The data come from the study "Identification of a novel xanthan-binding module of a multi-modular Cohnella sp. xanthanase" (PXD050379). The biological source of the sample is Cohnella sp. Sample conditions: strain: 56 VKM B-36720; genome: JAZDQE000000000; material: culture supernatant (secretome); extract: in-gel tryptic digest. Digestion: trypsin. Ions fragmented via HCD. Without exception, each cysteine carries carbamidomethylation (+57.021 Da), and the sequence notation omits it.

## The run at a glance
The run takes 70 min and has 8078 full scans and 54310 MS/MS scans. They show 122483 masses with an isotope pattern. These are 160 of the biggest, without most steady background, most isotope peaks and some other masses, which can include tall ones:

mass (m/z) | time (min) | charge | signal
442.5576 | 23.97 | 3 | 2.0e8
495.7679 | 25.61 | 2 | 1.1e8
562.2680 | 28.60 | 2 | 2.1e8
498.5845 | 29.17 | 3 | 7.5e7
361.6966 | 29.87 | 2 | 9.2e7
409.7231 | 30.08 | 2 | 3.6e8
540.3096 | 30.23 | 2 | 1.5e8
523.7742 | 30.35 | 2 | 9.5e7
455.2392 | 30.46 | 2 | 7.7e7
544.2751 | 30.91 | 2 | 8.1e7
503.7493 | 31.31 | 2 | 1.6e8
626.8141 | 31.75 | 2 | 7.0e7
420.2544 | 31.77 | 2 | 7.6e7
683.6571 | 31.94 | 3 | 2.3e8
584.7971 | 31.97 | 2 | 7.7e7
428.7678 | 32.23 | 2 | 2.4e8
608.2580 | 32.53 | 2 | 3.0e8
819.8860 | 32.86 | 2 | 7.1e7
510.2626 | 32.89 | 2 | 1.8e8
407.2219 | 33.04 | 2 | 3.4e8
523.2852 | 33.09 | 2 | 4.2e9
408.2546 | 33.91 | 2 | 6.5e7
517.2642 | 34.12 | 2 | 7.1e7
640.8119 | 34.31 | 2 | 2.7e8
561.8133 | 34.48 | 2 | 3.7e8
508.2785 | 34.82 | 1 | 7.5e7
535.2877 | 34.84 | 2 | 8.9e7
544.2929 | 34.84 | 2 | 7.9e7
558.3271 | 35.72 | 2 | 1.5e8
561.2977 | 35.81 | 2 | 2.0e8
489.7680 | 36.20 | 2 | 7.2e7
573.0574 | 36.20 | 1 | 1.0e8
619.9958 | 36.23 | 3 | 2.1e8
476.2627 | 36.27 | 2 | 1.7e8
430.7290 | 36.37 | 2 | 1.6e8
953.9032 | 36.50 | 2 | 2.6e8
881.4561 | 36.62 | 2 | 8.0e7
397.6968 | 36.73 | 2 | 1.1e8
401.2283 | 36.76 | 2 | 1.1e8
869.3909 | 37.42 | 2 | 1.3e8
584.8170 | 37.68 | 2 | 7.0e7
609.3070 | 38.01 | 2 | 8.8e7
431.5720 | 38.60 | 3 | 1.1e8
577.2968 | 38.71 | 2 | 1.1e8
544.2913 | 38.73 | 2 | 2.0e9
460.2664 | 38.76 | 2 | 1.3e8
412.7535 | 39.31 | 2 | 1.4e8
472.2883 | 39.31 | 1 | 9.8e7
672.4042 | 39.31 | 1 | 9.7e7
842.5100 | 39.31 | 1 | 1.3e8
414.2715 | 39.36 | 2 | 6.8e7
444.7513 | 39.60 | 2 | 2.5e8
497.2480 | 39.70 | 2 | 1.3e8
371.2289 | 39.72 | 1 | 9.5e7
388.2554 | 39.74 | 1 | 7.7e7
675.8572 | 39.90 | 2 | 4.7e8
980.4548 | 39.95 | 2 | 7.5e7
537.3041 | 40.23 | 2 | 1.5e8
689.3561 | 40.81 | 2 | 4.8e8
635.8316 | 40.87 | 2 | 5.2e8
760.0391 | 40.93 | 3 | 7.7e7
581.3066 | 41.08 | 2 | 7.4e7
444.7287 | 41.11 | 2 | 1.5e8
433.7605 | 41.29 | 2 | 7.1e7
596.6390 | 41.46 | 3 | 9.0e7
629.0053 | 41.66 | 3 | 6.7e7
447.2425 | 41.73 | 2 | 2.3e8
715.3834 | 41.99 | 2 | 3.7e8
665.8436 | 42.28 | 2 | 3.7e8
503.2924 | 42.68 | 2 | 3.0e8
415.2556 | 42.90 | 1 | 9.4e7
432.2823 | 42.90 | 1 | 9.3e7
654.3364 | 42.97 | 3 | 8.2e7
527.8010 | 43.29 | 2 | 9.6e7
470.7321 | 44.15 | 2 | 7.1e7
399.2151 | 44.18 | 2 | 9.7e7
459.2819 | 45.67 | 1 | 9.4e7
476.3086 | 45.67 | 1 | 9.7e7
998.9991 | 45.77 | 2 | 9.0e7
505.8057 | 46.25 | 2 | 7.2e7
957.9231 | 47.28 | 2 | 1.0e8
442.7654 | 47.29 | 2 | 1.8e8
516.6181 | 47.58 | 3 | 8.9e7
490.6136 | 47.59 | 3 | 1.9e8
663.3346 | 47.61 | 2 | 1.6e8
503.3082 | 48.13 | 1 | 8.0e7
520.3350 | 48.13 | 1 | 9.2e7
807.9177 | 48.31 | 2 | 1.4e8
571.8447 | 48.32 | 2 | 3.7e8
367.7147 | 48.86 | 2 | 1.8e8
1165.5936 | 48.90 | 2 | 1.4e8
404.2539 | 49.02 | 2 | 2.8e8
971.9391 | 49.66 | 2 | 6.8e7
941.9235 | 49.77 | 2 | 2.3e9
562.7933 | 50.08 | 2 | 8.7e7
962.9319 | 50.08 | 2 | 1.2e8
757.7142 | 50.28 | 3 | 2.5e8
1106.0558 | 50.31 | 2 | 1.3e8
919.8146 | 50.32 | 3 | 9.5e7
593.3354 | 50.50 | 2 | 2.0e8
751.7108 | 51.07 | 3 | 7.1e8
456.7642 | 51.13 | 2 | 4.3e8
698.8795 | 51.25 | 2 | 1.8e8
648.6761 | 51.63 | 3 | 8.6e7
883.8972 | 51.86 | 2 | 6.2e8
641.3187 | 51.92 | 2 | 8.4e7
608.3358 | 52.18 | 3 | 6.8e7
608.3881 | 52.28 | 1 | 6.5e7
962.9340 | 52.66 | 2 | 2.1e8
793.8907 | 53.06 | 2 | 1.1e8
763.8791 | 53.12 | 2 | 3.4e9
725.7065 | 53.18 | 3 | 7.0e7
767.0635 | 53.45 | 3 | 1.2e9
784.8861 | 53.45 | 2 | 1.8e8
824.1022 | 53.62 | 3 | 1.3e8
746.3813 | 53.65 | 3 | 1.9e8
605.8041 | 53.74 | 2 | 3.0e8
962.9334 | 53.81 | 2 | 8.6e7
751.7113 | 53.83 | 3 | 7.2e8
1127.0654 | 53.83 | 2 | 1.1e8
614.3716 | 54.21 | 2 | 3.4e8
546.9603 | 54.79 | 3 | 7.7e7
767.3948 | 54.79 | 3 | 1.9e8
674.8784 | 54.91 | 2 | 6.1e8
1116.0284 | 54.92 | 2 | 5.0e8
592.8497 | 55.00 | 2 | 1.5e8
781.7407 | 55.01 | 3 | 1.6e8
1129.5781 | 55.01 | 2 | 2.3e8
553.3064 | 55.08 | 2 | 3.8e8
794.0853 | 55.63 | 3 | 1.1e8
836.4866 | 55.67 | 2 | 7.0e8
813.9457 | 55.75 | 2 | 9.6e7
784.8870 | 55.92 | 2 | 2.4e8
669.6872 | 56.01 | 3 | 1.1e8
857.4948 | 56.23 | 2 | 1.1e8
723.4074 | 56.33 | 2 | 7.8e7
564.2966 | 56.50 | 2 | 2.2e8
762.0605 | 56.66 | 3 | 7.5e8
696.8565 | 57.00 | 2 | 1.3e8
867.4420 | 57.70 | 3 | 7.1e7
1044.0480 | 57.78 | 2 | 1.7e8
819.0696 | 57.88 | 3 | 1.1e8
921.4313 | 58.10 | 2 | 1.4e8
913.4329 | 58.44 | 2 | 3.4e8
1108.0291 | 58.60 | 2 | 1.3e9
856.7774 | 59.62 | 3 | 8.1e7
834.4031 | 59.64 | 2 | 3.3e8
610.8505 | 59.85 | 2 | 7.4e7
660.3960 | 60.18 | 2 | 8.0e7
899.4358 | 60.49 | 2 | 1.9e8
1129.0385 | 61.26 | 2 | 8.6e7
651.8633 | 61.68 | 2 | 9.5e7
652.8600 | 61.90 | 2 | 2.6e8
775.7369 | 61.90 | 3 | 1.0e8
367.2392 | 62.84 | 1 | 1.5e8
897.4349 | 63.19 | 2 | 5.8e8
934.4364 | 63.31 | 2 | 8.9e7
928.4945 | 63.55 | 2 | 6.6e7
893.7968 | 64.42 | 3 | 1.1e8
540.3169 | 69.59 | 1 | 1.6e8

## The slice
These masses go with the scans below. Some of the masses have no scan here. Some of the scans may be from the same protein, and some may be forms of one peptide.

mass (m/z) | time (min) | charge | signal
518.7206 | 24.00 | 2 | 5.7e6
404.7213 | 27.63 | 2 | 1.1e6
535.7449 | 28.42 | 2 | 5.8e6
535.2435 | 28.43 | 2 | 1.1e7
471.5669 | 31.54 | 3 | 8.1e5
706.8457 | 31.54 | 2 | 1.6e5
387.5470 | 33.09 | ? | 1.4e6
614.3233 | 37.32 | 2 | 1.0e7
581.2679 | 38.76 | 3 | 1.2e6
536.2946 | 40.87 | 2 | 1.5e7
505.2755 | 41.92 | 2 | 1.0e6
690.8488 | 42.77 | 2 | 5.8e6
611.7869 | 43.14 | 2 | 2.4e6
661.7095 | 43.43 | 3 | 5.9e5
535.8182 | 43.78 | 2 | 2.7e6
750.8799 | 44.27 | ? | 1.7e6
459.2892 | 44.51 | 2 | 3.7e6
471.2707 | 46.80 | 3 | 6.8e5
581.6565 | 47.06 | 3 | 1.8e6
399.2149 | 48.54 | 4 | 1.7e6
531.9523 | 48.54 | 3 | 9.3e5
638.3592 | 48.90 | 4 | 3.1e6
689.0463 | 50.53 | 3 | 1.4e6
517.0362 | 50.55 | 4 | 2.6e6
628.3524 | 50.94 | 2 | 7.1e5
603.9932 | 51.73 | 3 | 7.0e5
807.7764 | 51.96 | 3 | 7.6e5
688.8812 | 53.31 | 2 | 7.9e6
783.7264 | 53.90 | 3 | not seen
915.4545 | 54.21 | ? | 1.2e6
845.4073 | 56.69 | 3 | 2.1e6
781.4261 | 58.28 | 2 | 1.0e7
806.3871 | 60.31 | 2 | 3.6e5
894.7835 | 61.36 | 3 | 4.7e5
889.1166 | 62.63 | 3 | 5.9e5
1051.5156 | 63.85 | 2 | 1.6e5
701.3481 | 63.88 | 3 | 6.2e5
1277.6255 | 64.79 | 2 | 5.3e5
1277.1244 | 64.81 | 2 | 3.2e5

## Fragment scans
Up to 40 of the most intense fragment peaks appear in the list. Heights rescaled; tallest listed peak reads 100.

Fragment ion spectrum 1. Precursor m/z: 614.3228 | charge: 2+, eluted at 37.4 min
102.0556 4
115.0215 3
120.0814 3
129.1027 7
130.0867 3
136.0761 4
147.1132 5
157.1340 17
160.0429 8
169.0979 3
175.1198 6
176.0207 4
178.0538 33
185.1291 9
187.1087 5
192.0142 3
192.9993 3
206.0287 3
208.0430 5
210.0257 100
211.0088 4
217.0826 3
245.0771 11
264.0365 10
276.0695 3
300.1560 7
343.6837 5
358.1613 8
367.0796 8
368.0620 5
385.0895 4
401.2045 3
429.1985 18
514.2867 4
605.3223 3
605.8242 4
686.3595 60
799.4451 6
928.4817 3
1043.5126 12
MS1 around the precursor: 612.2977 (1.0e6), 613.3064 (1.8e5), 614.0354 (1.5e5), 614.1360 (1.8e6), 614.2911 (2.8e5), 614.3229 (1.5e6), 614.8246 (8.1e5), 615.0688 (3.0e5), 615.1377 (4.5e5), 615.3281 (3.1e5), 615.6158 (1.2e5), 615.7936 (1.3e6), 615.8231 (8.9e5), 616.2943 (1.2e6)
First choice: AIDELPQSAAGR
ID confidence: high
Next best: none
Annotated peaks:
102.0556 → immonium E
157.1340 → a2
175.1198 → y1
185.1291 → b2
300.1560 → b3
343.6837 → y7++
358.1613 → internal-IDE
401.2045 → a4
429.1985 → b4
605.3223 → parent-H2O++
605.8242 → parent-H2O++ 13C
686.3595 → y7
799.4451 → y8
928.4817 → y9
1043.5126 → y10

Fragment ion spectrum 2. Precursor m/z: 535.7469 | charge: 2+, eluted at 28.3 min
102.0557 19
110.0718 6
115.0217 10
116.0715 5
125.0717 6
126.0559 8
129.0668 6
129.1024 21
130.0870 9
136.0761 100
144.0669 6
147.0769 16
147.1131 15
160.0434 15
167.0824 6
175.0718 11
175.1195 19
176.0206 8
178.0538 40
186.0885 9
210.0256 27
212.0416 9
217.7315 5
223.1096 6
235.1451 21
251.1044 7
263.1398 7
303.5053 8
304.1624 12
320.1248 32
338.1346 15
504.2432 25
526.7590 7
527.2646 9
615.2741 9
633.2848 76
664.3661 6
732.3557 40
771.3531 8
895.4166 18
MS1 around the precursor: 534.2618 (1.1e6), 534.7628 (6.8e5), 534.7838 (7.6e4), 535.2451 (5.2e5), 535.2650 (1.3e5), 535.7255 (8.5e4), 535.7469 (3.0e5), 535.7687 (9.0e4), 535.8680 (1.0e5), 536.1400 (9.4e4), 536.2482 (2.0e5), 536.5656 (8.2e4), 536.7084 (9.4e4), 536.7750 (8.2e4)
First choice: SSYVEAEER as its M+1 isotope
ID confidence: very high
Next best: none
Annotated peaks:
102.0557 → immonium E
136.0761 → immonium Y
147.0769 → a2
175.0718 → b2
175.1195 → y1
223.1096 → internal-SY-CO
235.1451 → internal-YV-CO
251.1044 → internal-SY
263.1398 → internal-YV
304.1624 → y2
320.1248 → b3-H2O
338.1346 → b3
504.2432 → y4
615.2741 → y5-H2O
633.2848 → y5
732.3557 → y6
895.4166 → y7

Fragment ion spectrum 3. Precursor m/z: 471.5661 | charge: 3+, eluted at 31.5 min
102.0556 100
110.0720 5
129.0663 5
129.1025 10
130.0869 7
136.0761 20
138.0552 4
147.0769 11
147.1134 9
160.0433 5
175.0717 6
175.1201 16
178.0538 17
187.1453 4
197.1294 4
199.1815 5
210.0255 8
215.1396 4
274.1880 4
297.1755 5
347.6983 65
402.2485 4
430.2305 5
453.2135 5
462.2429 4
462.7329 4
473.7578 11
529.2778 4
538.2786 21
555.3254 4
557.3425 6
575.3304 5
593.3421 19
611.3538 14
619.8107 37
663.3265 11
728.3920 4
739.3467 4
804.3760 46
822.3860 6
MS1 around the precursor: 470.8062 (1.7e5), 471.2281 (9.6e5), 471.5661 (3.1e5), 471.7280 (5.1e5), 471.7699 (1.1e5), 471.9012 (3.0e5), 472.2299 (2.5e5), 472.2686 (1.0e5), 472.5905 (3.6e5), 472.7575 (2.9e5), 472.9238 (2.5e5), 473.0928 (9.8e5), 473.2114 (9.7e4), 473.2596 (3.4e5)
First choice: SSYENSVRDTVR
ID confidence: high
Next best: none
Annotated peaks:
102.0556 → immonium E
136.0761 → immonium Y
147.0769 → a2
175.0717 → b2
175.1201 → y1
274.1880 → y2
453.2135 → b8-H2O++
473.7578 → y8++
529.2778 → y9-H2O++
538.2786 → y9++
619.8107 → y10++
663.3265 → y11++

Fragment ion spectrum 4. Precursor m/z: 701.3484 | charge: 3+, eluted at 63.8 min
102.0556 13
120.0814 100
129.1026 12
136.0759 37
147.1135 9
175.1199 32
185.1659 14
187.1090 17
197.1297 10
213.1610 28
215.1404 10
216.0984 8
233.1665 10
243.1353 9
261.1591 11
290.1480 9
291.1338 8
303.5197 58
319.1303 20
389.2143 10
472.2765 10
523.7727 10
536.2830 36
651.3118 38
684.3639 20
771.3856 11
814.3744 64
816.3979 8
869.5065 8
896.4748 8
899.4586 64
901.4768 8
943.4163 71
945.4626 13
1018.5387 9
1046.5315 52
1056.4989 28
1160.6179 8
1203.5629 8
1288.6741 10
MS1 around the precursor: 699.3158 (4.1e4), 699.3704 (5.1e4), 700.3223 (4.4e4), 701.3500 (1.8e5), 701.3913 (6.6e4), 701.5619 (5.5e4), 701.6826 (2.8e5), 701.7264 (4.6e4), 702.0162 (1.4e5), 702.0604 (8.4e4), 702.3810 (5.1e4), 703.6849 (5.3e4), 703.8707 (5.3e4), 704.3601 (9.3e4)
First choice: DVDRVVSQFLEYDFVDR
ID confidence: very high
Next best: none
Annotated peaks:
102.0556 → immonium E
120.0814 → immonium F
136.0759 → immonium Y
175.1199 → y1
187.1090 → a2
215.1404 → internal-LE-CO
216.0984 → internal-SQ
233.1665 → internal-FL-CO
243.1353 → internal-LE
261.1591 → internal-FL
290.1480 → y2
389.2143 → y3
523.7727 → b9++
536.2830 → y4
651.3118 → y5
684.3639 → b6
771.3856 → b7
814.3744 → y6
899.4586 → b8
943.4163 → y7
1018.5387 → a9
1046.5315 → b9
1056.4989 → y8
1203.5629 → y9
1288.6741 → b11

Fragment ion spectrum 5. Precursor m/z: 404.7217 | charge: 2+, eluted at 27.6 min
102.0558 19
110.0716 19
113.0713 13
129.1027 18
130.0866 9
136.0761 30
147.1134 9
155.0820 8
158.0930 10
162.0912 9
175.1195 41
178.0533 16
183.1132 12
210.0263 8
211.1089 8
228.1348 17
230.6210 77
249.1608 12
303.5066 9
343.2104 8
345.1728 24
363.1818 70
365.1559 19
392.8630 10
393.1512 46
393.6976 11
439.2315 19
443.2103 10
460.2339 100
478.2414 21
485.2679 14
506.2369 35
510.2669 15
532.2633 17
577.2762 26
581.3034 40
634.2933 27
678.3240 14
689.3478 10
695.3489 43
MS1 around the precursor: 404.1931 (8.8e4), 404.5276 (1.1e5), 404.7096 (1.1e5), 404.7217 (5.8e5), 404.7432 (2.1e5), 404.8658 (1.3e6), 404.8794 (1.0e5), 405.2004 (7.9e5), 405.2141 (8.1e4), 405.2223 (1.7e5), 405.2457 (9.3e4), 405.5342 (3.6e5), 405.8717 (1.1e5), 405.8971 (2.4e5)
First choice: INAAYRT
ID confidence: high
Next best: none
Annotated peaks:
102.0558 → y1-H2O
136.0761 → immonium Y
211.1089 → b2-NH3
228.1348 → b2
439.2315 → y3
510.2669 → y4
581.3034 → y5
678.3240 → y6-NH3
695.3489 → y6

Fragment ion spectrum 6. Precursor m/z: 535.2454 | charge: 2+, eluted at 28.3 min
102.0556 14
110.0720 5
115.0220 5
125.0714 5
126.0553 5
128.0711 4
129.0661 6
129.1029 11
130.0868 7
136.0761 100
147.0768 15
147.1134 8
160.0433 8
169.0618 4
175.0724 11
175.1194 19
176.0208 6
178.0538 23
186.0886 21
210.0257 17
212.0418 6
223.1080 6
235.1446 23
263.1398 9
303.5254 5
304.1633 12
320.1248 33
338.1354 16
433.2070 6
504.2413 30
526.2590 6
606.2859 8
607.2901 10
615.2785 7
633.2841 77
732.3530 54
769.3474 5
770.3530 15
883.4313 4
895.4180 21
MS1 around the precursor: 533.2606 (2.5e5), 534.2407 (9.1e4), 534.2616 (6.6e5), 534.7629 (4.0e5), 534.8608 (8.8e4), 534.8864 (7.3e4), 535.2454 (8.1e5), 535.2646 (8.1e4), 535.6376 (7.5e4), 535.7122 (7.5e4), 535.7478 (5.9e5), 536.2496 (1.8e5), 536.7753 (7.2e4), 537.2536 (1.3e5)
First choice: SSYVEAEER
ID confidence: very high
Next best: none
Annotated peaks:
102.0556 → immonium E
136.0761 → immonium Y
147.0768 → a2
175.0724 → b2
175.1194 → y1
235.1446 → internal-YV-CO
263.1398 → internal-YV
304.1633 → y2
320.1248 → b3-H2O
338.1354 → b3
433.2070 → y3
504.2413 → y4
615.2785 → y5-H2O
633.2841 → y5
732.3530 → y6
895.4180 → y7

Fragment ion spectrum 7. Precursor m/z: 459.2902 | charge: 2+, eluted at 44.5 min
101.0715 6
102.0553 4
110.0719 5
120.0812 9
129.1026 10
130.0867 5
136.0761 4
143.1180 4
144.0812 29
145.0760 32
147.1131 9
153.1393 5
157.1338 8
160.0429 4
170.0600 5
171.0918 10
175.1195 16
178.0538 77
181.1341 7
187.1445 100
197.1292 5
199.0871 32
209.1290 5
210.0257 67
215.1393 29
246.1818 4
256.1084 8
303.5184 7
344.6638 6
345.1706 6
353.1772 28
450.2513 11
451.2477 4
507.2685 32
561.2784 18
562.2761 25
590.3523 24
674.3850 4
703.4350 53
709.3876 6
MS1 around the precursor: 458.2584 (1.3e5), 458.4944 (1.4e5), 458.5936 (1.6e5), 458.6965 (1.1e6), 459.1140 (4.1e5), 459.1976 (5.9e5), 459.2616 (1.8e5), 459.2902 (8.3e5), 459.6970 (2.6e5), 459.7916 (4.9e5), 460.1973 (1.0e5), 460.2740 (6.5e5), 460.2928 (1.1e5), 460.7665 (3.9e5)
First choice: TIIGSSLVK
ID confidence: moderate
Next best: none
Annotated peaks:
129.1026 → y1-H2O
130.0867 → y1-NH3
147.1131 → y1
187.1445 → a2
197.1292 → b2-H2O
215.1393 → b2
246.1818 → y2
590.3523 → y6
703.4350 → y7

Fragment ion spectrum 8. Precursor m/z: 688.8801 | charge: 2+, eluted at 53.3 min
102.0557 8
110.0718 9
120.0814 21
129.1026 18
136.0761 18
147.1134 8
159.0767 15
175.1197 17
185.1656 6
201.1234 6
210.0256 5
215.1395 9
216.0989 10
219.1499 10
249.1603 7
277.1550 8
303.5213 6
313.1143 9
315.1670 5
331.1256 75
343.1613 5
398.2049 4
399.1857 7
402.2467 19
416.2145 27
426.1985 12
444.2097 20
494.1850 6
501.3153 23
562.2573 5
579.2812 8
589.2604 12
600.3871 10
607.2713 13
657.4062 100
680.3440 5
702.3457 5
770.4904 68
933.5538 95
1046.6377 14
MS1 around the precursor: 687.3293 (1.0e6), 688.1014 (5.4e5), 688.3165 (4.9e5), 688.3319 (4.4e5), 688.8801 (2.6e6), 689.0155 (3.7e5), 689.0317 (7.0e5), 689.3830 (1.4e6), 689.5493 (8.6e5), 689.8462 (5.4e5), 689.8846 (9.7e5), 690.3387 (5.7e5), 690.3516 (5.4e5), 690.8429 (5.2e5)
First choice: TGGDIYLGVVGAVR
ID confidence: very high
Next best: none
Annotated peaks:
136.0761 → immonium Y
159.0767 → b2
175.1197 → y1
216.0989 → b3
249.1603 → internal-IY-CO
277.1550 → internal-IY
313.1143 → b4-H2O
331.1256 → b4
343.1613 → internal-GGDI
402.2467 → y4
416.2145 → a5
426.1985 → b5-H2O
444.2097 → b5
501.3153 → y5
579.2812 → a6
589.2604 → b6-H2O
600.3871 → y6
607.2713 → b6
657.4062 → y7
702.3457 → b7-H2O
770.4904 → y8
933.5538 → y9
1046.6377 → y10

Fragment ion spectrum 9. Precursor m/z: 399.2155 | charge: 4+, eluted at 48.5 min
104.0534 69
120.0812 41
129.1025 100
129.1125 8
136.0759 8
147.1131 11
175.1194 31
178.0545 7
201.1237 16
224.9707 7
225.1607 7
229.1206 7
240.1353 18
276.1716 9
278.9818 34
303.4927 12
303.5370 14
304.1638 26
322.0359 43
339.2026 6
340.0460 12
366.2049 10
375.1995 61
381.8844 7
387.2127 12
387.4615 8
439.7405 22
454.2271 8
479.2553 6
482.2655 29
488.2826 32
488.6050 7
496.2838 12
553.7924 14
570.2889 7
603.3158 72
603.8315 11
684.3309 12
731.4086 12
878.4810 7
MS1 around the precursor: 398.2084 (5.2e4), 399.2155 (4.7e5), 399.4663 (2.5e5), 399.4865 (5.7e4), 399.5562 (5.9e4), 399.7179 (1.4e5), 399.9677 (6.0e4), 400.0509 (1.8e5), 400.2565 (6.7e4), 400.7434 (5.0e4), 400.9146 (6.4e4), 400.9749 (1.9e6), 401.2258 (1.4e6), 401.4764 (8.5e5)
First choice: MEKVDIFKDIAER
ID confidence: very high
Next best: none
Annotated peaks:
104.0534 → immonium M
120.0812 → immonium F
129.1125 → immonium R
175.1194 → y1
201.1237 → internal-DI-CO
229.1206 → internal-DI
276.1716 → internal-FK
304.1638 → y2
366.2049 → y6++
375.1995 → y3
439.7405 → y7++
488.2826 → y4
496.2838 → y8++
553.7924 → y9++
603.3158 → y5
731.4086 → y6
878.4810 → y7

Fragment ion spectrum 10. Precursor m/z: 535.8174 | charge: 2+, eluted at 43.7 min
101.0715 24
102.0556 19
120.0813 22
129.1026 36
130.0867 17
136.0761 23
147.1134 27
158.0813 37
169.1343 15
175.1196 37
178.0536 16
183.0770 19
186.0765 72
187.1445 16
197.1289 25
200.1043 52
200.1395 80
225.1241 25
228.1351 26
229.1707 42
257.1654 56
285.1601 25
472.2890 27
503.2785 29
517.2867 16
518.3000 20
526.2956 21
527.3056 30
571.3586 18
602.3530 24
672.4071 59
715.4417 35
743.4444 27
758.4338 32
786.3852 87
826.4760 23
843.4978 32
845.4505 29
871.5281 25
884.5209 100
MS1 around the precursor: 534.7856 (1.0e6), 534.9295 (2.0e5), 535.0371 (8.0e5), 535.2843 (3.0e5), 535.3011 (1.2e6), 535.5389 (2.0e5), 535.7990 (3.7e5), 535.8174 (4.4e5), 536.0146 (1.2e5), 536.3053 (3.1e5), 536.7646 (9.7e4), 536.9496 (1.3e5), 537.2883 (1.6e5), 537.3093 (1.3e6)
First choice: AQIAEALGVAK
ID confidence: moderate
Next best: none
Annotated peaks:
101.0715 → immonium Q
102.0556 → immonium E
129.1026 → y1-H2O
130.0867 → y1-NH3
147.1134 → y1
183.0770 → b2-NH3
200.1043 → b2
200.1395 → y2-H2O
527.3056 → parent-NH3++
758.4338 → y8
871.5281 → y9

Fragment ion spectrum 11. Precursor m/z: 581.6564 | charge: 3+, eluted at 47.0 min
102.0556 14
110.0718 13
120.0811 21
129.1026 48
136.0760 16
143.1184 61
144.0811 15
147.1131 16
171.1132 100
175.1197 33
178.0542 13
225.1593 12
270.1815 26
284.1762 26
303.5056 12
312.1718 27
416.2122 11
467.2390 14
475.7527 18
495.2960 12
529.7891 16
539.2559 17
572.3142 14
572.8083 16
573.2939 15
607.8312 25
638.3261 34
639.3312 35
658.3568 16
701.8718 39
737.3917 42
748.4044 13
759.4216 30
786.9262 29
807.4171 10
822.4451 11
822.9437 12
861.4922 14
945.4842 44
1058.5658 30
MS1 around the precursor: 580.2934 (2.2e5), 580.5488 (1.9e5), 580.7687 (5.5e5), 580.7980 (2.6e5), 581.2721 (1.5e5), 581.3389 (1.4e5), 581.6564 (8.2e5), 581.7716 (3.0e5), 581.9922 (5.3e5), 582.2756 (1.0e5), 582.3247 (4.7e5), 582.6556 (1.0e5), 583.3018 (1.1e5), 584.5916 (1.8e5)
First choice: VAVASTGVIGEPLKMDR
ID confidence: very high
Next best: none
Annotated peaks:
102.0556 → immonium E
143.1184 → a2
171.1132 → b2
175.1197 → y1
270.1815 → b3
529.7891 → y9++
607.8312 → y11++
658.3568 → y12++
701.8718 → y13++
737.3917 → y14++
759.4216 → y6
786.9262 → y15++
822.4451 → y16++
822.9437 → y16++ 13C
945.4842 → y8
1058.5658 → y9

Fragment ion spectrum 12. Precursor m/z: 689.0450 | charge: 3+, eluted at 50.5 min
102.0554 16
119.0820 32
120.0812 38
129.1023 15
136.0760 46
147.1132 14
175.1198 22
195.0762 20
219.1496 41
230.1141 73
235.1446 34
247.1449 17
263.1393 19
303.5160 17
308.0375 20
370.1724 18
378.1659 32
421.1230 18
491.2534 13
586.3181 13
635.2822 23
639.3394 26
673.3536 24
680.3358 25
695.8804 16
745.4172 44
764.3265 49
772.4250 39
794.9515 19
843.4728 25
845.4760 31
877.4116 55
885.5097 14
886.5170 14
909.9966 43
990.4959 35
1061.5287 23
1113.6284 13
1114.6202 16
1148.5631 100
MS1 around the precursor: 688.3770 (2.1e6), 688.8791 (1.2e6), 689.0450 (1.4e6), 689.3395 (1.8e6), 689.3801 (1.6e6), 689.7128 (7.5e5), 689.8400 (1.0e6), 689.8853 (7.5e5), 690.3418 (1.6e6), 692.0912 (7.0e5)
First choice: FVETVVLPNIAHEADRVR
ID confidence: high
Next best: none
Annotated peaks:
102.0554 → immonium E
120.0812 → immonium F
175.1198 → y1
219.1496 → a2
247.1449 → b2
639.3394 → y11++
695.8804 → y12++
745.4172 → y13++
794.9515 → y14++
845.4760 → y15++
885.5097 → b8
886.5170 → b8 13C
909.9966 → y16++
Likely also present: YVDLIVSPDVQK, charge 2, m/z 688.38; its peaks: y1 147.1132, b2 263.1393, b3 378.1659, b4 491.2534, y5 586.3181, y6 673.3536, y7 772.4250

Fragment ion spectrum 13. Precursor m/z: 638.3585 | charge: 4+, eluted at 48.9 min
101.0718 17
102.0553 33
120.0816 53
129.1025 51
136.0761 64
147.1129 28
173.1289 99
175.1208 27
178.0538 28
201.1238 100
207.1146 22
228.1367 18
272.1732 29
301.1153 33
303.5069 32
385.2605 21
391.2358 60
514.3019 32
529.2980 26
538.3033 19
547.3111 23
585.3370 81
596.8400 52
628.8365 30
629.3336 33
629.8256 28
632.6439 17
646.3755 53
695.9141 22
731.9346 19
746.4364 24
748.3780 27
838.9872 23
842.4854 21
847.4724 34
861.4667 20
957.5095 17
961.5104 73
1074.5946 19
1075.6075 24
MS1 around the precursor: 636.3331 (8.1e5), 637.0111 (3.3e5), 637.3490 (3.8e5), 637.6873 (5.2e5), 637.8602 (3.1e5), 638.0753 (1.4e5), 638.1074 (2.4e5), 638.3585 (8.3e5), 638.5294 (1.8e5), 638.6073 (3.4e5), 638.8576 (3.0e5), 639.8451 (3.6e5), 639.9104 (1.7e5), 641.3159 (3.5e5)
First choice: KVIQEHSTLGVVVTTDGSIAEIPR as its M+1 isotope
ID confidence: very high
Next best: none
Annotated peaks:
101.0718 → immonium Q
102.0553 → immonium E
175.1208 → y1
272.1732 → y2
385.2605 → y3
514.3019 → y4
538.3033 → b10-H2O++
547.3111 → b10++
585.3370 → y5
596.8400 → b11++
646.3755 → b12++
695.9141 → b13++
746.4364 → b14++
842.4854 → y8
957.5095 → y9
1075.6075 → b10-H2O

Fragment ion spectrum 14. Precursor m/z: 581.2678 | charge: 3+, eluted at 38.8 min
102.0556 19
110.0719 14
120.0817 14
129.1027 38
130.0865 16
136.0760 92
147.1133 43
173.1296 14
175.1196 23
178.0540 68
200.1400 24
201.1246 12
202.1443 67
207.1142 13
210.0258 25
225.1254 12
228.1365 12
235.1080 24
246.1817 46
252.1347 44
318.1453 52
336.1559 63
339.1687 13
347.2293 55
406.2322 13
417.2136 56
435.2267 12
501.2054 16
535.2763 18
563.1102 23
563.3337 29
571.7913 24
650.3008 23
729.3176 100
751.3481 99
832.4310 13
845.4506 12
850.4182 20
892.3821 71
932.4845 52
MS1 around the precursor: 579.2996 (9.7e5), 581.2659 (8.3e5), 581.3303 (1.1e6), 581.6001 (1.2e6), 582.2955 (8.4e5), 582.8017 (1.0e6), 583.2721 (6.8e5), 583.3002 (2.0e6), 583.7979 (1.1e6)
First choice: NRDDLDYVTDETGTK
ID confidence: very high
Next best: none
Annotated peaks:
102.0556 → immonium E
129.1027 → y1-H2O
130.0865 → y1-NH3
136.0760 → immonium Y
147.1133 → y1
406.2322 → y4
501.2054 → b4
535.2763 → y5
650.3008 → y6
729.3176 → b6
751.3481 → y7
850.4182 → y8
892.3821 → b7

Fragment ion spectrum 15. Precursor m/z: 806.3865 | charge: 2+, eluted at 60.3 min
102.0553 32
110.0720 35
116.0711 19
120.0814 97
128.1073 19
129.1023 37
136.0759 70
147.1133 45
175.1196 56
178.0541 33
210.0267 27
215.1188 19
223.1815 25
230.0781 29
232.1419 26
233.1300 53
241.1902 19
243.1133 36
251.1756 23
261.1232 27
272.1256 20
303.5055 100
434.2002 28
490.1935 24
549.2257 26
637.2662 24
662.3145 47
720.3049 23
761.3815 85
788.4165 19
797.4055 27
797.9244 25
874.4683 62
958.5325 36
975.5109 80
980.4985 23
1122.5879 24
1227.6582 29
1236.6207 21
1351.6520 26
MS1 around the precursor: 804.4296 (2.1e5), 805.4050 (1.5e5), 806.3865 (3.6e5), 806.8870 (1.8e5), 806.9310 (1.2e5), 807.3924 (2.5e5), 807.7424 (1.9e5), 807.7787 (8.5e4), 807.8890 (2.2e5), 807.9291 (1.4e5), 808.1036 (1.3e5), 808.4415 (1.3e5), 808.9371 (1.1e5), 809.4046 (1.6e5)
First choice: [Acetyl]-AFDNFTIVIDSDGR
ID confidence: high
Next best: none
Annotated peaks:
120.0814 → immonium F
175.1196 → y1
230.0781 → internal-DN
232.1419 → y2
233.1300 → a2
243.1133 → b2-H2O
261.1232 → b2
434.2002 → y4
490.1935 → b4
549.2257 → y5
637.2662 → b5
662.3145 → y6
720.3049 → b6-H2O
761.3815 → y7
874.4683 → y8
975.5109 → y9
1122.5879 → y10
1236.6207 → y11
1351.6520 → y12

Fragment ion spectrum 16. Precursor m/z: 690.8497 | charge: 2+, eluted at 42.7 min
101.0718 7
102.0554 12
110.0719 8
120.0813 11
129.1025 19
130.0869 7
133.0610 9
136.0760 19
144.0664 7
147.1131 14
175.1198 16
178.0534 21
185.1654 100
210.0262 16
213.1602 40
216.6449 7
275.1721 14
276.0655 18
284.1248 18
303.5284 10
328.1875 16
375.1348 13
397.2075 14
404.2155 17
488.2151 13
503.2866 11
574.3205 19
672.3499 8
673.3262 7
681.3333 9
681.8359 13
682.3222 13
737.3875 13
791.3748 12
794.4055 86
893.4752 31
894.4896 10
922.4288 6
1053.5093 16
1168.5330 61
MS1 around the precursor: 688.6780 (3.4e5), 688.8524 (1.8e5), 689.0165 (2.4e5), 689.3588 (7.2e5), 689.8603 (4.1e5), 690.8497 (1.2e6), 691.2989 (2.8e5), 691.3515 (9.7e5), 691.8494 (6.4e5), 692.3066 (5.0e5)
First choice: LVDCVGYAVEGAK
ID confidence: very high
Next best: none
Annotated peaks:
102.0554 → immonium E
129.1025 → y1-H2O
130.0869 → y1-NH3
136.0760 → immonium Y
147.1131 → y1
185.1654 → a2
213.1602 → b2
275.1721 → y3
276.0655 → internal-DC
328.1875 → b3
375.1348 → internal-VDC
404.2155 → y4
488.2151 → b4
503.2866 → y5
574.3205 → y6
681.8359 → parent-H2O++
737.3875 → y7
794.4055 → y8
893.4752 → y9
1053.5093 → y10
1168.5330 → y11

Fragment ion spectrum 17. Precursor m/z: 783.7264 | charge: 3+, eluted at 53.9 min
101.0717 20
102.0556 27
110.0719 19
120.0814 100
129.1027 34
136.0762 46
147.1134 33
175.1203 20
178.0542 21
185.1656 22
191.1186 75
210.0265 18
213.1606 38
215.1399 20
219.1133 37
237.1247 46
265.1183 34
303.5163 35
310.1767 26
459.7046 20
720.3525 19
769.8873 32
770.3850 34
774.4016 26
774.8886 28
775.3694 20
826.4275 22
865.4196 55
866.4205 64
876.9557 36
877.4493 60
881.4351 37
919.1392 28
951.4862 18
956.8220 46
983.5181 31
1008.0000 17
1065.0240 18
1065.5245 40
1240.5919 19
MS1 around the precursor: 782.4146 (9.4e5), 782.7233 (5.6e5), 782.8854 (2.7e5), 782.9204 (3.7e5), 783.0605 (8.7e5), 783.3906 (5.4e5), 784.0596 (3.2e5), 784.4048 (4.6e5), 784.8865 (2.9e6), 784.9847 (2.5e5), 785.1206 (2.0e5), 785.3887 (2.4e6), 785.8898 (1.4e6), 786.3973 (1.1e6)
First choice: AFDNFTIVIDSDGRQQMVYK as its M+2 isotope
ID confidence: moderate
Next best: AFDN[Deamidated]FTIVIDSDGRQQMVYK as its M+1 isotope (very low)
Annotated peaks, assuming the first:
101.0717 → immonium Q
120.0814 → immonium F
129.1027 → y1-H2O
136.0762 → immonium Y
147.1134 → y1
191.1186 → a2
219.1133 → b2
310.1767 → y2
720.3525 → y12++
769.8873 → y13++
770.3850 → y13++ 13C
826.4275 → y14++
876.9557 → y15++
1065.0240 → y18++
1065.5245 → y18++ 13C

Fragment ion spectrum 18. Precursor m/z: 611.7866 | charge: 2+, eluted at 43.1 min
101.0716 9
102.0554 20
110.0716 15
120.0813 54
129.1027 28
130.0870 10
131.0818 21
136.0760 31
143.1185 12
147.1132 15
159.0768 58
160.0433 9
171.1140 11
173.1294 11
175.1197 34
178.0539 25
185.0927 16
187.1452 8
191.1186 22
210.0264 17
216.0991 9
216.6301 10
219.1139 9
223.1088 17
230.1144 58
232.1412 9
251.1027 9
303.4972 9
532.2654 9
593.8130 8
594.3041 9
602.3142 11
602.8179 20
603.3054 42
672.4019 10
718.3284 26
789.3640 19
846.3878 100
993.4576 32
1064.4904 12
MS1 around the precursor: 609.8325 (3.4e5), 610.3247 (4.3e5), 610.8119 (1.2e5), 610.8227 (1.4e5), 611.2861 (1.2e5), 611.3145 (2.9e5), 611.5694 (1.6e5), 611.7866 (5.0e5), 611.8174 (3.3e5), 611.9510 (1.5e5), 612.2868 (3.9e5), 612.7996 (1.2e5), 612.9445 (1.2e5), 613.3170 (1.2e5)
First choice: SAAFGADANWGR
ID confidence: very high
Next best: none
Annotated peaks:
120.0813 → immonium F
131.0818 → a2
159.0768 → b2
175.1197 → y1
191.1186 → internal-AF-CO
219.1139 → internal-AF
230.1144 → b3
232.1412 → y2
532.2654 → y4
603.3054 → y5
718.3284 → y6
789.3640 → y7
846.3878 → y8
993.4576 → y9
1064.4904 → y10

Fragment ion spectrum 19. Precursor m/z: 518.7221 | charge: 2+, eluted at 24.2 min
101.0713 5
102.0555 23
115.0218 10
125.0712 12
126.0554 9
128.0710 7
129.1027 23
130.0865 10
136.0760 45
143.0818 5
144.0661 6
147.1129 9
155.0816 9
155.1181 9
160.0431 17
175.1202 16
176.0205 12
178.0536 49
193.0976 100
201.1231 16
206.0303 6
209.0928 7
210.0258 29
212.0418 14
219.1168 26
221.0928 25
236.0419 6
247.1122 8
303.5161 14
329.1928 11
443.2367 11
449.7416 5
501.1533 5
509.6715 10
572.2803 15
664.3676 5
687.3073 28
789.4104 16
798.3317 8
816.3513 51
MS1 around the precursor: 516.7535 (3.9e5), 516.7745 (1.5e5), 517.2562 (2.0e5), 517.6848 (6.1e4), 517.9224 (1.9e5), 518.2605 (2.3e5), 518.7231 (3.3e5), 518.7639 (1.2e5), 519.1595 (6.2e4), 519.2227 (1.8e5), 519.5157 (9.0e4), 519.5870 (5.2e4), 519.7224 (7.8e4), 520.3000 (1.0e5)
First choice: GYEDENGPR
ID confidence: very high
Next best: none
Annotated peaks:
102.0555 → immonium E
136.0760 → immonium Y
155.0816 → internal-GP
175.1202 → y1
193.0976 → a2
221.0928 → b2
329.1928 → y3
443.2367 → y4
572.2803 → y5
687.3073 → y6
816.3513 → y7

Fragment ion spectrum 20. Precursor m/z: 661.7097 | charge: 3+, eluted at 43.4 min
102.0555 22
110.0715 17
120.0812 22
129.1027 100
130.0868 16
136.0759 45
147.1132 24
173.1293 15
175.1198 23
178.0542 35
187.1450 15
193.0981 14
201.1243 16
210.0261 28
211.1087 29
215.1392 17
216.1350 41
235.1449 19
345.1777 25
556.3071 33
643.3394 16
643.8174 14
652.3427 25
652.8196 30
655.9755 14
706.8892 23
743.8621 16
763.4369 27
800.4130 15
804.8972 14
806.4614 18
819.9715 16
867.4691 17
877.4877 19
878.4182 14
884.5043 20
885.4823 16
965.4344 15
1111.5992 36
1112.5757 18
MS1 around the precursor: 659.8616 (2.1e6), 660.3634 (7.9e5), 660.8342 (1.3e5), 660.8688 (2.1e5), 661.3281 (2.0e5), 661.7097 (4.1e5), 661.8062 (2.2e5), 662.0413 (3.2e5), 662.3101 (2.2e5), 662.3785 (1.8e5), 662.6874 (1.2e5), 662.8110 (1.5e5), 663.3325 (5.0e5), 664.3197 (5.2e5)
First choice: SKEIIVTTPHATAAFVAAR
ID confidence: high
Next best: none
Annotated peaks:
102.0555 → immonium E
110.0715 → immonium H
120.0812 → immonium F
175.1198 → y1
216.1350 → b2
345.1777 → b3
556.3071 → y11++
706.8892 → y14++
763.4369 → y15++
806.4614 → y8
819.9715 → y16++
877.4877 → y9
884.5043 → y17++
1111.5992 → y11

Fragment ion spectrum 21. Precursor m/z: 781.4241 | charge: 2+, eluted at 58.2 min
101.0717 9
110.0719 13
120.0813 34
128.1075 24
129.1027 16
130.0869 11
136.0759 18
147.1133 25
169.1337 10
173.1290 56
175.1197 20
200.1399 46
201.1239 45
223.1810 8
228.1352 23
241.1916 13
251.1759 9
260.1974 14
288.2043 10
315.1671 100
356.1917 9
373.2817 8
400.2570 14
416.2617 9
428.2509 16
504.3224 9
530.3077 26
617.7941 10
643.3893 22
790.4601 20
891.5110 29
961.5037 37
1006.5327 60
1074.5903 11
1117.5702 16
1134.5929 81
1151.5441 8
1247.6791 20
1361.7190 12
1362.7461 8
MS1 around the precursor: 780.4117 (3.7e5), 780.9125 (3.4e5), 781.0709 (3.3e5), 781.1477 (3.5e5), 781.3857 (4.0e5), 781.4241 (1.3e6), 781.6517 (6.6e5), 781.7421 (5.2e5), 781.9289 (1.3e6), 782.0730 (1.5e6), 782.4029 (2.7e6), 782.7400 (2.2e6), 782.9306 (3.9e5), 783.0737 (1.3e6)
First choice: SINIQDTFLNQLR
ID confidence: very high
Next best: none
Annotated peaks:
101.0717 → immonium Q
120.0813 → immonium F
173.1290 → a2
175.1197 → y1
200.1399 → internal-IN-CO
201.1239 → b2
228.1352 → internal-IN
288.2043 → y2
315.1671 → b3
356.1917 → internal-NIQ
400.2570 → a4
416.2617 → y3
428.2509 → b4
530.3077 → y4
643.3893 → y5
790.4601 → y6
891.5110 → y7
1006.5327 → y8
1117.5702 → y9-NH3
1134.5929 → y9
1247.6791 → y10
1361.7190 → y11

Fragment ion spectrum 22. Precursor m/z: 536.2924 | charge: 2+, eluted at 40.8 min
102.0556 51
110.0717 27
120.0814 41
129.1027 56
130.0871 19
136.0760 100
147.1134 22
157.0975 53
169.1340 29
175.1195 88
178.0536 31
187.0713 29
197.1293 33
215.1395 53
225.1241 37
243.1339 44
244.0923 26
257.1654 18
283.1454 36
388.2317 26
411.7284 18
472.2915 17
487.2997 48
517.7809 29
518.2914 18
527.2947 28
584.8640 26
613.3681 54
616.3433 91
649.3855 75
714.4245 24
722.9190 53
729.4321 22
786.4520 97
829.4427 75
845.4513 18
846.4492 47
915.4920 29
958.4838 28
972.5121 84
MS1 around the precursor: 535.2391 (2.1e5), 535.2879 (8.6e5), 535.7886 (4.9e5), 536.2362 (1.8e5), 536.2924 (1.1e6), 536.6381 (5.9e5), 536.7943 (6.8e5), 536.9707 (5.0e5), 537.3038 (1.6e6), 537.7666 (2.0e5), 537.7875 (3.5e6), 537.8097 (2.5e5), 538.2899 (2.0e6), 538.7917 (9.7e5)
First choice: VGEGLEVNVR
ID confidence: very high
Next best: none
Annotated peaks:
102.0556 → immonium E
129.1027 → a2
157.0975 → b2
175.1195 → y1
244.0923 → internal-GEG
388.2317 → y3
487.2997 → y4
527.2947 → parent-H2O++
616.3433 → y5
729.4321 → y6
786.4520 → y7
915.4920 → y8
972.5121 → y9

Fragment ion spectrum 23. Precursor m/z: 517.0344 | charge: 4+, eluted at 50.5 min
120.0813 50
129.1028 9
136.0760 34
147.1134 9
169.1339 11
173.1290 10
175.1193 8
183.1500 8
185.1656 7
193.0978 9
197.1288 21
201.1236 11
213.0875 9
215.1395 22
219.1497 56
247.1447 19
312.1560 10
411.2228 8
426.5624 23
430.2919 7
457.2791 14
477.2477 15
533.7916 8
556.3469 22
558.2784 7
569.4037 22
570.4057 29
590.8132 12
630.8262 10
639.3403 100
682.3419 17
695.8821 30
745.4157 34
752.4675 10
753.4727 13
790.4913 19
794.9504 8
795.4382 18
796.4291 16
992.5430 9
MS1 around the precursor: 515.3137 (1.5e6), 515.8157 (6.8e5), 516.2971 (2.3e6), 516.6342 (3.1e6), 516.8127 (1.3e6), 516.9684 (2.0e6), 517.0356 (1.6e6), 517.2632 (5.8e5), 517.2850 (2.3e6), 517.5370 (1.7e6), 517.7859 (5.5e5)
The same neutral mass as scan 12, in a different charge state and at about the same time. Recurring here: that scan's b2, y1, y11++, y12++, y13++ and y14++.
First choice: FVETVVLPNIAHEADRVR
ID confidence: very high
Next best: none
Annotated peaks:
120.0813 → immonium F
173.1290 → internal-TV-CO
175.1193 → y1
201.1236 → internal-TV
219.1497 → a2
247.1447 → b2
426.5624 → y11+++
430.2919 → y3
477.2477 → y8++
533.7916 → y9++
590.8132 → y10++
630.8262 → y11-NH3++
639.3403 → y11++
695.8821 → y12++
745.4157 → y13++
794.9504 → y14++

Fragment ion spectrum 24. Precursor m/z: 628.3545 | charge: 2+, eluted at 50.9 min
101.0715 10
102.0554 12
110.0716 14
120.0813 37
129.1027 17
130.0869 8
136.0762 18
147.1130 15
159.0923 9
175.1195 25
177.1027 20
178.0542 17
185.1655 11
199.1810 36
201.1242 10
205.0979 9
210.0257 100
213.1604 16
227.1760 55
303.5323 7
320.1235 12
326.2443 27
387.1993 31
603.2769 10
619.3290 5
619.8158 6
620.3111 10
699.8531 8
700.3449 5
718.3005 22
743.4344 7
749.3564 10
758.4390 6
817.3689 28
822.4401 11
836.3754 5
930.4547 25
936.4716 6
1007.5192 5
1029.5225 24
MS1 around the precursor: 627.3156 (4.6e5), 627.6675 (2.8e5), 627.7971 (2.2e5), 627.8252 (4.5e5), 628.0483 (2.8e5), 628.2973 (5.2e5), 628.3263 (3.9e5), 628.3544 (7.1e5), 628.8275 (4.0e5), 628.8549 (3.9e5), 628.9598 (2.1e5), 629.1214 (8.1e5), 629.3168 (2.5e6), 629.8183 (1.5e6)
First choice: ILVLVDTDPDR
ID confidence: very high
Next best: none
Annotated peaks:
175.1195 → y1
199.1810 → a2
227.1760 → b2
326.2443 → b3
387.1993 → y3
603.2769 → y5
718.3005 → y6
817.3689 → y7
930.4547 → y8
1029.5225 → y9

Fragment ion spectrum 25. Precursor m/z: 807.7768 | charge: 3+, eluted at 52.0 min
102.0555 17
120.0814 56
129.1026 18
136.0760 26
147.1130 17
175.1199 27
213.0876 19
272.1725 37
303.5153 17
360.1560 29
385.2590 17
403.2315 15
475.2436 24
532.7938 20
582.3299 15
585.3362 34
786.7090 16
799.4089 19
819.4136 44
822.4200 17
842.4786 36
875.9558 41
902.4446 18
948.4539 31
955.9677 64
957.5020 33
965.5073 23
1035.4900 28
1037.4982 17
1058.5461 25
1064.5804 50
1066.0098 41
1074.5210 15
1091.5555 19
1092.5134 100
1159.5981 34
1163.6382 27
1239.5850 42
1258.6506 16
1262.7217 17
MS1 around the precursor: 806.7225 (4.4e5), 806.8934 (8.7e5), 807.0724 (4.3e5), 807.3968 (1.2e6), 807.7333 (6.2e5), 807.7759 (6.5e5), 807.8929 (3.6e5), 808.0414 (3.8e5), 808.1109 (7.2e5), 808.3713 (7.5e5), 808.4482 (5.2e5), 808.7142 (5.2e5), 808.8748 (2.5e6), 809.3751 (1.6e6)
First choice: VIQEHSTLGVVVTTDGSIAEIPR
ID confidence: very high
Next best: none
Annotated peaks:
102.0555 → immonium E
175.1199 → y1
272.1725 → y2
385.2590 → y3
532.7938 → b10++
582.3299 → b11++
585.3362 → y5
842.4786 → y8
957.5020 → y9
965.5073 → b9
1058.5461 → y10
1064.5804 → b10
1159.5981 → y11
1163.6382 → b11
1258.6506 → y12
1262.7217 → b12

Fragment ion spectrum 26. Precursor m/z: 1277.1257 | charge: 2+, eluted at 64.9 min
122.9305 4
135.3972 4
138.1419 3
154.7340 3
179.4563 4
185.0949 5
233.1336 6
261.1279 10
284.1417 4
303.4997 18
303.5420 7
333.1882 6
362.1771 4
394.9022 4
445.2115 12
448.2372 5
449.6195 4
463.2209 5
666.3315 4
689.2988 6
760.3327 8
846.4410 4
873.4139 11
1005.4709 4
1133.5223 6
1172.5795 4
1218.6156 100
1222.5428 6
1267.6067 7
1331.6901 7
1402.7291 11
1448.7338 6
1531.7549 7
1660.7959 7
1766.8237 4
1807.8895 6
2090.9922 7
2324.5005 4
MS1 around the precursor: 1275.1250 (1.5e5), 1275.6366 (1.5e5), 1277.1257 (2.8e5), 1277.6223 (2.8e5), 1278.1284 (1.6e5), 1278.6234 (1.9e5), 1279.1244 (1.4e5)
First choice: M[Oxidation]ITTPWFEEAIPFQEAAEIGTR
ID confidence: very high
Next best: none
Annotated peaks:
233.1336 → a2
261.1279 → b2
333.1882 → y3
362.1771 → b3
445.2115 → b4-H2O
463.2209 → b4
760.3327 → internal-PWFEEA
846.4410 → y8
1218.6156 → y11
1222.5428 → b10
1331.6901 → y12
1402.7291 → y13
1531.7549 → y14
1660.7959 → y15
1807.8895 → y16
2090.9922 → y18

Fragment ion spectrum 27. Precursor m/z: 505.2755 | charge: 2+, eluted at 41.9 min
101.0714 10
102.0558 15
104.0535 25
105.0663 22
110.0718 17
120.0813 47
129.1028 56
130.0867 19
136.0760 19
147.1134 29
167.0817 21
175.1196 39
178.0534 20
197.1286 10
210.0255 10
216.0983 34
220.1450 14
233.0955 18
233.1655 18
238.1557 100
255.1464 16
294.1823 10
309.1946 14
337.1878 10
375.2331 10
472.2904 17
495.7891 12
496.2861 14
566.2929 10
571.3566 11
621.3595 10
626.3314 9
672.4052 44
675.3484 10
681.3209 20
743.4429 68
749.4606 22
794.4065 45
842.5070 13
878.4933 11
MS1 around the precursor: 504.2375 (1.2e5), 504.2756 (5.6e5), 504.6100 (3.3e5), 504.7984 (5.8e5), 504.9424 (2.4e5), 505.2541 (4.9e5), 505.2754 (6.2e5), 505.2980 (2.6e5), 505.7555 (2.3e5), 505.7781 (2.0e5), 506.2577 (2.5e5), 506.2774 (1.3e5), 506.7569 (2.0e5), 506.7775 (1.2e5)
First choice: MEKVDIFK
ID confidence: very high
Next best: none
Annotated peaks:
102.0558 → immonium E
104.0535 → immonium M
120.0813 → immonium F
129.1028 → y1-H2O
130.0867 → y1-NH3
147.1134 → y1
233.0955 → a2
294.1823 → y2
375.2331 → y6++
621.3595 → y5
749.4606 → y6
878.4933 → y7

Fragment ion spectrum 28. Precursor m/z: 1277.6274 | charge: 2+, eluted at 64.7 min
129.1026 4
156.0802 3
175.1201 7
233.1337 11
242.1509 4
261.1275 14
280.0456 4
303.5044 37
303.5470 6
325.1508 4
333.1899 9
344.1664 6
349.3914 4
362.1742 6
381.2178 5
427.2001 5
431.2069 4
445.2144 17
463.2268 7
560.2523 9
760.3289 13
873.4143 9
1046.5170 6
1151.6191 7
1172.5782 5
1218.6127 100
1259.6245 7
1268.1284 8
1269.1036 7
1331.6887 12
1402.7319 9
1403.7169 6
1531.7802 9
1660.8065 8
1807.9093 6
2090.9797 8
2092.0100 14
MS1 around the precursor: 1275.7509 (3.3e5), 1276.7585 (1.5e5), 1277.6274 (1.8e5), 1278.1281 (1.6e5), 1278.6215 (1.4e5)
First choice: M[Oxidation]ITTPWFEEAIPFQEAAEIGTR as its M+1 isotope
ID confidence: very high
Next best: none
Annotated peaks:
175.1201 → y1
233.1337 → a2
261.1275 → b2
333.1899 → y3
344.1664 → b3-H2O
362.1742 → b3
431.2069 → internal-PWF
445.2144 → b4-H2O
463.2268 → b4
560.2523 → internal-PWFE
760.3289 → internal-PWFEEA
1218.6127 → y11
1268.1284 → parent-H2O++
1331.6887 → y12
1402.7319 → y13
1531.7802 → y14
1660.8065 → y15
1807.9093 → y16
2090.9797 → y18

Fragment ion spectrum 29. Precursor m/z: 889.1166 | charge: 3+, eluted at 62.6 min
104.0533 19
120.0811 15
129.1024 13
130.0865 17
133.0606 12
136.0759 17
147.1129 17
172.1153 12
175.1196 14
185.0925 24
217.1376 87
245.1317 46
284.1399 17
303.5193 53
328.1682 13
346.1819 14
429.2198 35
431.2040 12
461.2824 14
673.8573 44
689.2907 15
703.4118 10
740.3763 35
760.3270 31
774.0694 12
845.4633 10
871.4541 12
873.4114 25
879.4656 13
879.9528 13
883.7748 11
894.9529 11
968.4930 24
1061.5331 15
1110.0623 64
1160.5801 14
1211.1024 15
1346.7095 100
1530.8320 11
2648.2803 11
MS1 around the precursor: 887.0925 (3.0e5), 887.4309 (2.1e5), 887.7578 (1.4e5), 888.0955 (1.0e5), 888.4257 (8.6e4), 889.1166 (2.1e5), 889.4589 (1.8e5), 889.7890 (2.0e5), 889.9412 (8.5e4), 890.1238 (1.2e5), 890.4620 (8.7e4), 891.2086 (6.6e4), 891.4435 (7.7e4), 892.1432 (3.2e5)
First choice: MITTPWFEEAIPFQEAAEIGTRK
ID confidence: very high
Next best: none
Annotated peaks:
104.0533 → immonium M
120.0811 → immonium F
129.1024 → y1-H2O
130.0865 → y1-NH3
147.1129 → y1
217.1376 → a2
245.1317 → b2
284.1399 → internal-PW
328.1682 → b3-H2O
346.1819 → b3
429.2198 → b4-H2O
461.2824 → y4
673.8573 → y12++
689.2907 → internal-PWFEE
703.4118 → y6
760.3270 → internal-PWFEEA
894.9529 → y16++
968.4930 → y17++
1061.5331 → y18++
1110.0623 → y19++
1160.5801 → y20++
1211.1024 → y21++
1346.7095 → y12
1530.8320 → y14

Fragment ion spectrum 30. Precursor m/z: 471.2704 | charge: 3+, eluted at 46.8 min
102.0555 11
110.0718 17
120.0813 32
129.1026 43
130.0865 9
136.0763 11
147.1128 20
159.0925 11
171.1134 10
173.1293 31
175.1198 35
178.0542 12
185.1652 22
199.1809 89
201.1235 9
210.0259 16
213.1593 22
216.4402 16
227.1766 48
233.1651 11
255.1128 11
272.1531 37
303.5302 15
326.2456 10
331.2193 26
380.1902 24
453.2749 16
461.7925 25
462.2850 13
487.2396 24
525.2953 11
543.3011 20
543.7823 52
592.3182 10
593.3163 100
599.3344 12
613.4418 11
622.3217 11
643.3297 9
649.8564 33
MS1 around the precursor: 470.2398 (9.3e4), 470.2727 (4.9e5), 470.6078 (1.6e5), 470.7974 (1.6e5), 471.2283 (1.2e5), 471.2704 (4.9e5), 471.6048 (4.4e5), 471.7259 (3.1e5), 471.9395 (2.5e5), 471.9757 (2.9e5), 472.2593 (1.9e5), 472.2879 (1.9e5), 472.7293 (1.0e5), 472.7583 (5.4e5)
Relative to scan 24, the neutral mass is about 156.09 Da heavier. Shared peaks include scan 24's b2, b3 and y1. Shifted by that mass: that scan's y3 to 543.3011 (y4 here).
First choice: ILVLVDTDPDRR
ID confidence: very high
Next best: none
Annotated peaks:
175.1198 → y1
185.1652 → internal-LV-CO
199.1809 → a2
213.1593 → internal-LV
227.1766 → b2
272.1531 → y4++
326.2456 → b3
331.2193 → y2
380.1902 → y6++
487.2396 → y8++
525.2953 → y4-H2O
543.3011 → y4
543.7823 → y9++
593.3163 → y10++
649.8564 → y11++

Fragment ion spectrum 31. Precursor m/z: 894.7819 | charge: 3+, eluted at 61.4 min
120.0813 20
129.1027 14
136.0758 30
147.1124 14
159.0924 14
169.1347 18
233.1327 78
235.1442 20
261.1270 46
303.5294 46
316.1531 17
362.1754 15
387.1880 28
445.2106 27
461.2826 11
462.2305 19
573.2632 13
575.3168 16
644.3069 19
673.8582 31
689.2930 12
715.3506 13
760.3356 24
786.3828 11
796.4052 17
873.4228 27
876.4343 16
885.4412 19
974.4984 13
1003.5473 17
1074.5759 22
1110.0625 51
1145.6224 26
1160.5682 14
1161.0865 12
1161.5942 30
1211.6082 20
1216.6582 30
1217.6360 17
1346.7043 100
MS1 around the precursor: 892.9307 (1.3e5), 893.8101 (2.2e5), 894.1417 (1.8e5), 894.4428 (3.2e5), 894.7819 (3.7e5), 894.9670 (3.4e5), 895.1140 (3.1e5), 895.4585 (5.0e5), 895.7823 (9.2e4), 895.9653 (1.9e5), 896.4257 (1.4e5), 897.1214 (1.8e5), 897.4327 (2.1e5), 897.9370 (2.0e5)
First choice: M[Oxidation]ITTPWFEEAIPFQEAAEIGTRK as its M+1 isotope
ID confidence: high
Next best: none
Annotated peaks:
120.0813 → immonium F
129.1027 → y1-H2O
147.1124 → y1
159.0924 → immonium W
233.1327 → a2
261.1270 → b2
362.1754 → b3
445.2106 → b4-H2O
461.2826 → y4
573.2632 → internal-PFQEA
644.3069 → internal-PFQEAA
673.8582 → y12++
689.2930 → internal-PWFEE
1110.0625 → y19++
1160.5682 → y20++
1346.7043 → y12

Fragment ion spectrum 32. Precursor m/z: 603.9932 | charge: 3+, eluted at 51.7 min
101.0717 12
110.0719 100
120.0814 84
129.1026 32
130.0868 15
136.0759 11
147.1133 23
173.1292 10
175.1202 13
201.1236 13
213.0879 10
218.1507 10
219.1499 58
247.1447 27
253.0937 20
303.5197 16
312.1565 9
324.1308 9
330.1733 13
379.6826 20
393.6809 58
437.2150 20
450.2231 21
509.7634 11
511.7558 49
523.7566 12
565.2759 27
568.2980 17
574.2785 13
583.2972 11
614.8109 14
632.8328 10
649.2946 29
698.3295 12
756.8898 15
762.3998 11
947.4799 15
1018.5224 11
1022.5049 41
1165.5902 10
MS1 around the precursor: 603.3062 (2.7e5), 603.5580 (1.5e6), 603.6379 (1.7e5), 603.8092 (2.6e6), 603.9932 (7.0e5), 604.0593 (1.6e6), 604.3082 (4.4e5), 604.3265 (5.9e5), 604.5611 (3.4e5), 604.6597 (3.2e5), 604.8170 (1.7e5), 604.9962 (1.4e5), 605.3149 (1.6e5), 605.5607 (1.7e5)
Relative to scan 23, the neutral mass is about 255.15 Da lighter. The peaks in common include scan 23's b2 and y1. Shifted by that mass, divided by the ion's charge: that scan's y11++ to 511.7558 (y9++ here), y12++ to 568.2980 (y10++ here).
First choice: FVETVVLPNIAHEADR
ID confidence: high
Next best: none
Annotated peaks:
110.0719 → immonium H
120.0814 → immonium F
173.1292 → internal-TV-CO
175.1202 → y1
201.1236 → internal-TV
219.1499 → a2
247.1447 → b2
511.7558 → y9++
568.2980 → y10++
698.3295 → y6
1022.5049 → y9

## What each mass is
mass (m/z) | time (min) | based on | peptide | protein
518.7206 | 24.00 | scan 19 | GYEDENGPR | spoIVA
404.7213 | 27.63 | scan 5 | INAAYRT | argJ
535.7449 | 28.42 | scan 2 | SSYVEAEER as its M+1 isotope | spoIVA
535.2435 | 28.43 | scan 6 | SSYVEAEER | spoIVA
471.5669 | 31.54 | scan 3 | SSYENSVRDTVR | spoIVA
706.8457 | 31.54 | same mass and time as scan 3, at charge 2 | SSYENSVRDTVR | spoIVA
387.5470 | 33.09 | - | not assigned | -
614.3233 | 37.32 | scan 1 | AIDELPQSAAGR | a variant or close relative of spoIVA
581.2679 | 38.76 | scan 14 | NRDDLDYVTDETGTK | General stress protein (A0ABT6TP53)
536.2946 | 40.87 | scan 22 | VGEGLEVNVR | spoIVA
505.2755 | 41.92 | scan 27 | MEKVDIFK | spoIVA
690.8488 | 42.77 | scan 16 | LVDCVGYAVEGAK | spoIVA
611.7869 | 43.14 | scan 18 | SAAFGADANWGR | argJ
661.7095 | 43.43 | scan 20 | SKEIIVTTPHATAAFVAAR | Iron-sulfur cluster carrier protein (A0ABT6TA51)
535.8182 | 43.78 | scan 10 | AQIAEALGVAK (uncertain) | argJ, if the peptide is right
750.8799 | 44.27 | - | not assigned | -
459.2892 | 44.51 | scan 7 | TIIGSSLVK (uncertain) | argJ, if the peptide is right
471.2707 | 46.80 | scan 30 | ILVLVDTDPDRR | General stress protein (A0ABT6TP53)
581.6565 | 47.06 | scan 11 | VAVASTGVIGEPLKMDR | argJ
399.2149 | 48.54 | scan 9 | MEKVDIFKDIAER | spoIVA
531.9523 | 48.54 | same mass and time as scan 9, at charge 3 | MEKVDIFKDIAER | spoIVA
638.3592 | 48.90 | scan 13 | KVIQEHSTLGVVVTTDGSIAEIPR as its M+1 isotope | a variant or close relative of spoIVA
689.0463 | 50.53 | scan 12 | FVETVVLPNIAHEADRVR | spoIVA
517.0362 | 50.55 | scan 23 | FVETVVLPNIAHEADRVR | spoIVA
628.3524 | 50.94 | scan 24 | ILVLVDTDPDR | General stress protein (A0ABT6TP53)
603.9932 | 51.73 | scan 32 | FVETVVLPNIAHEADR | spoIVA
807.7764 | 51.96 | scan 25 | VIQEHSTLGVVVTTDGSIAEIPR | a variant or close relative of spoIVA
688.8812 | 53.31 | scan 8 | TGGDIYLGVVGAVR | spoIVA
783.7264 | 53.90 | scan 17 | AFDNFTIVIDSDGRQQMVYK as its M+2 isotope (uncertain) | hfq
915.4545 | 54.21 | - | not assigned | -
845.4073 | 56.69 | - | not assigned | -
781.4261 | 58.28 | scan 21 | SINIQDTFLNQLR | hfq
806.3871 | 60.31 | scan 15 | [Acetyl]-AFDNFTIVIDSDGR | hfq
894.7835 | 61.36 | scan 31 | M[Oxidation]ITTPWFEEAIPFQEAAEIGTRK as its M+1 isotope | spoIVA
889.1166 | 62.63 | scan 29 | MITTPWFEEAIPFQEAAEIGTRK | spoIVA
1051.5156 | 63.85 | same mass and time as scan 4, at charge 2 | DVDRVVSQFLEYDFVDR | spoIVA
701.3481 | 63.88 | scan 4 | DVDRVVSQFLEYDFVDR | spoIVA
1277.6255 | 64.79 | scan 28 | M[Oxidation]ITTPWFEEAIPFQEAAEIGTR as its M+1 isotope | spoIVA
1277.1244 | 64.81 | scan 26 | M[Oxidation]ITTPWFEEAIPFQEAAEIGTR | spoIVA

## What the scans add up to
- Scans 1, 2, 3, 4, 6, 8, 9, 12, 13, 16, 19, 22, 23, 25, 26, 27, 28, 29, 31 and 32: 16 peptides of Stage IV sporulation protein A (spoIVA, A0ABT6TF68, Cohnella hashimotonis) or of its close relatives.
- Scans 5, 11 and 18: 3 peptides of Arginine biosynthesis bifunctional protein ArgJ (argJ, A0ABT6TVY2, Cohnella hashimotonis). These scans cover residues 114-130, 315-326 and 402-408 of its 408 residues. Scans 7 and 10 may belong here too.
- Scans 14, 24 and 30: 3 peptides of General stress protein (KB449_26840, A0ABT6TP53, Cohnella hashimotonis). These scans cover residues 45-59 and 143-154 of its 174 residues.
- Scans 15, 17 and 21: 3 peptides of RNA-binding protein Hfq (hfq, A0ABT6TFJ4, Cohnella hashimotonis). These scans cover residues 4-16 and 38-57 of its 80 residues.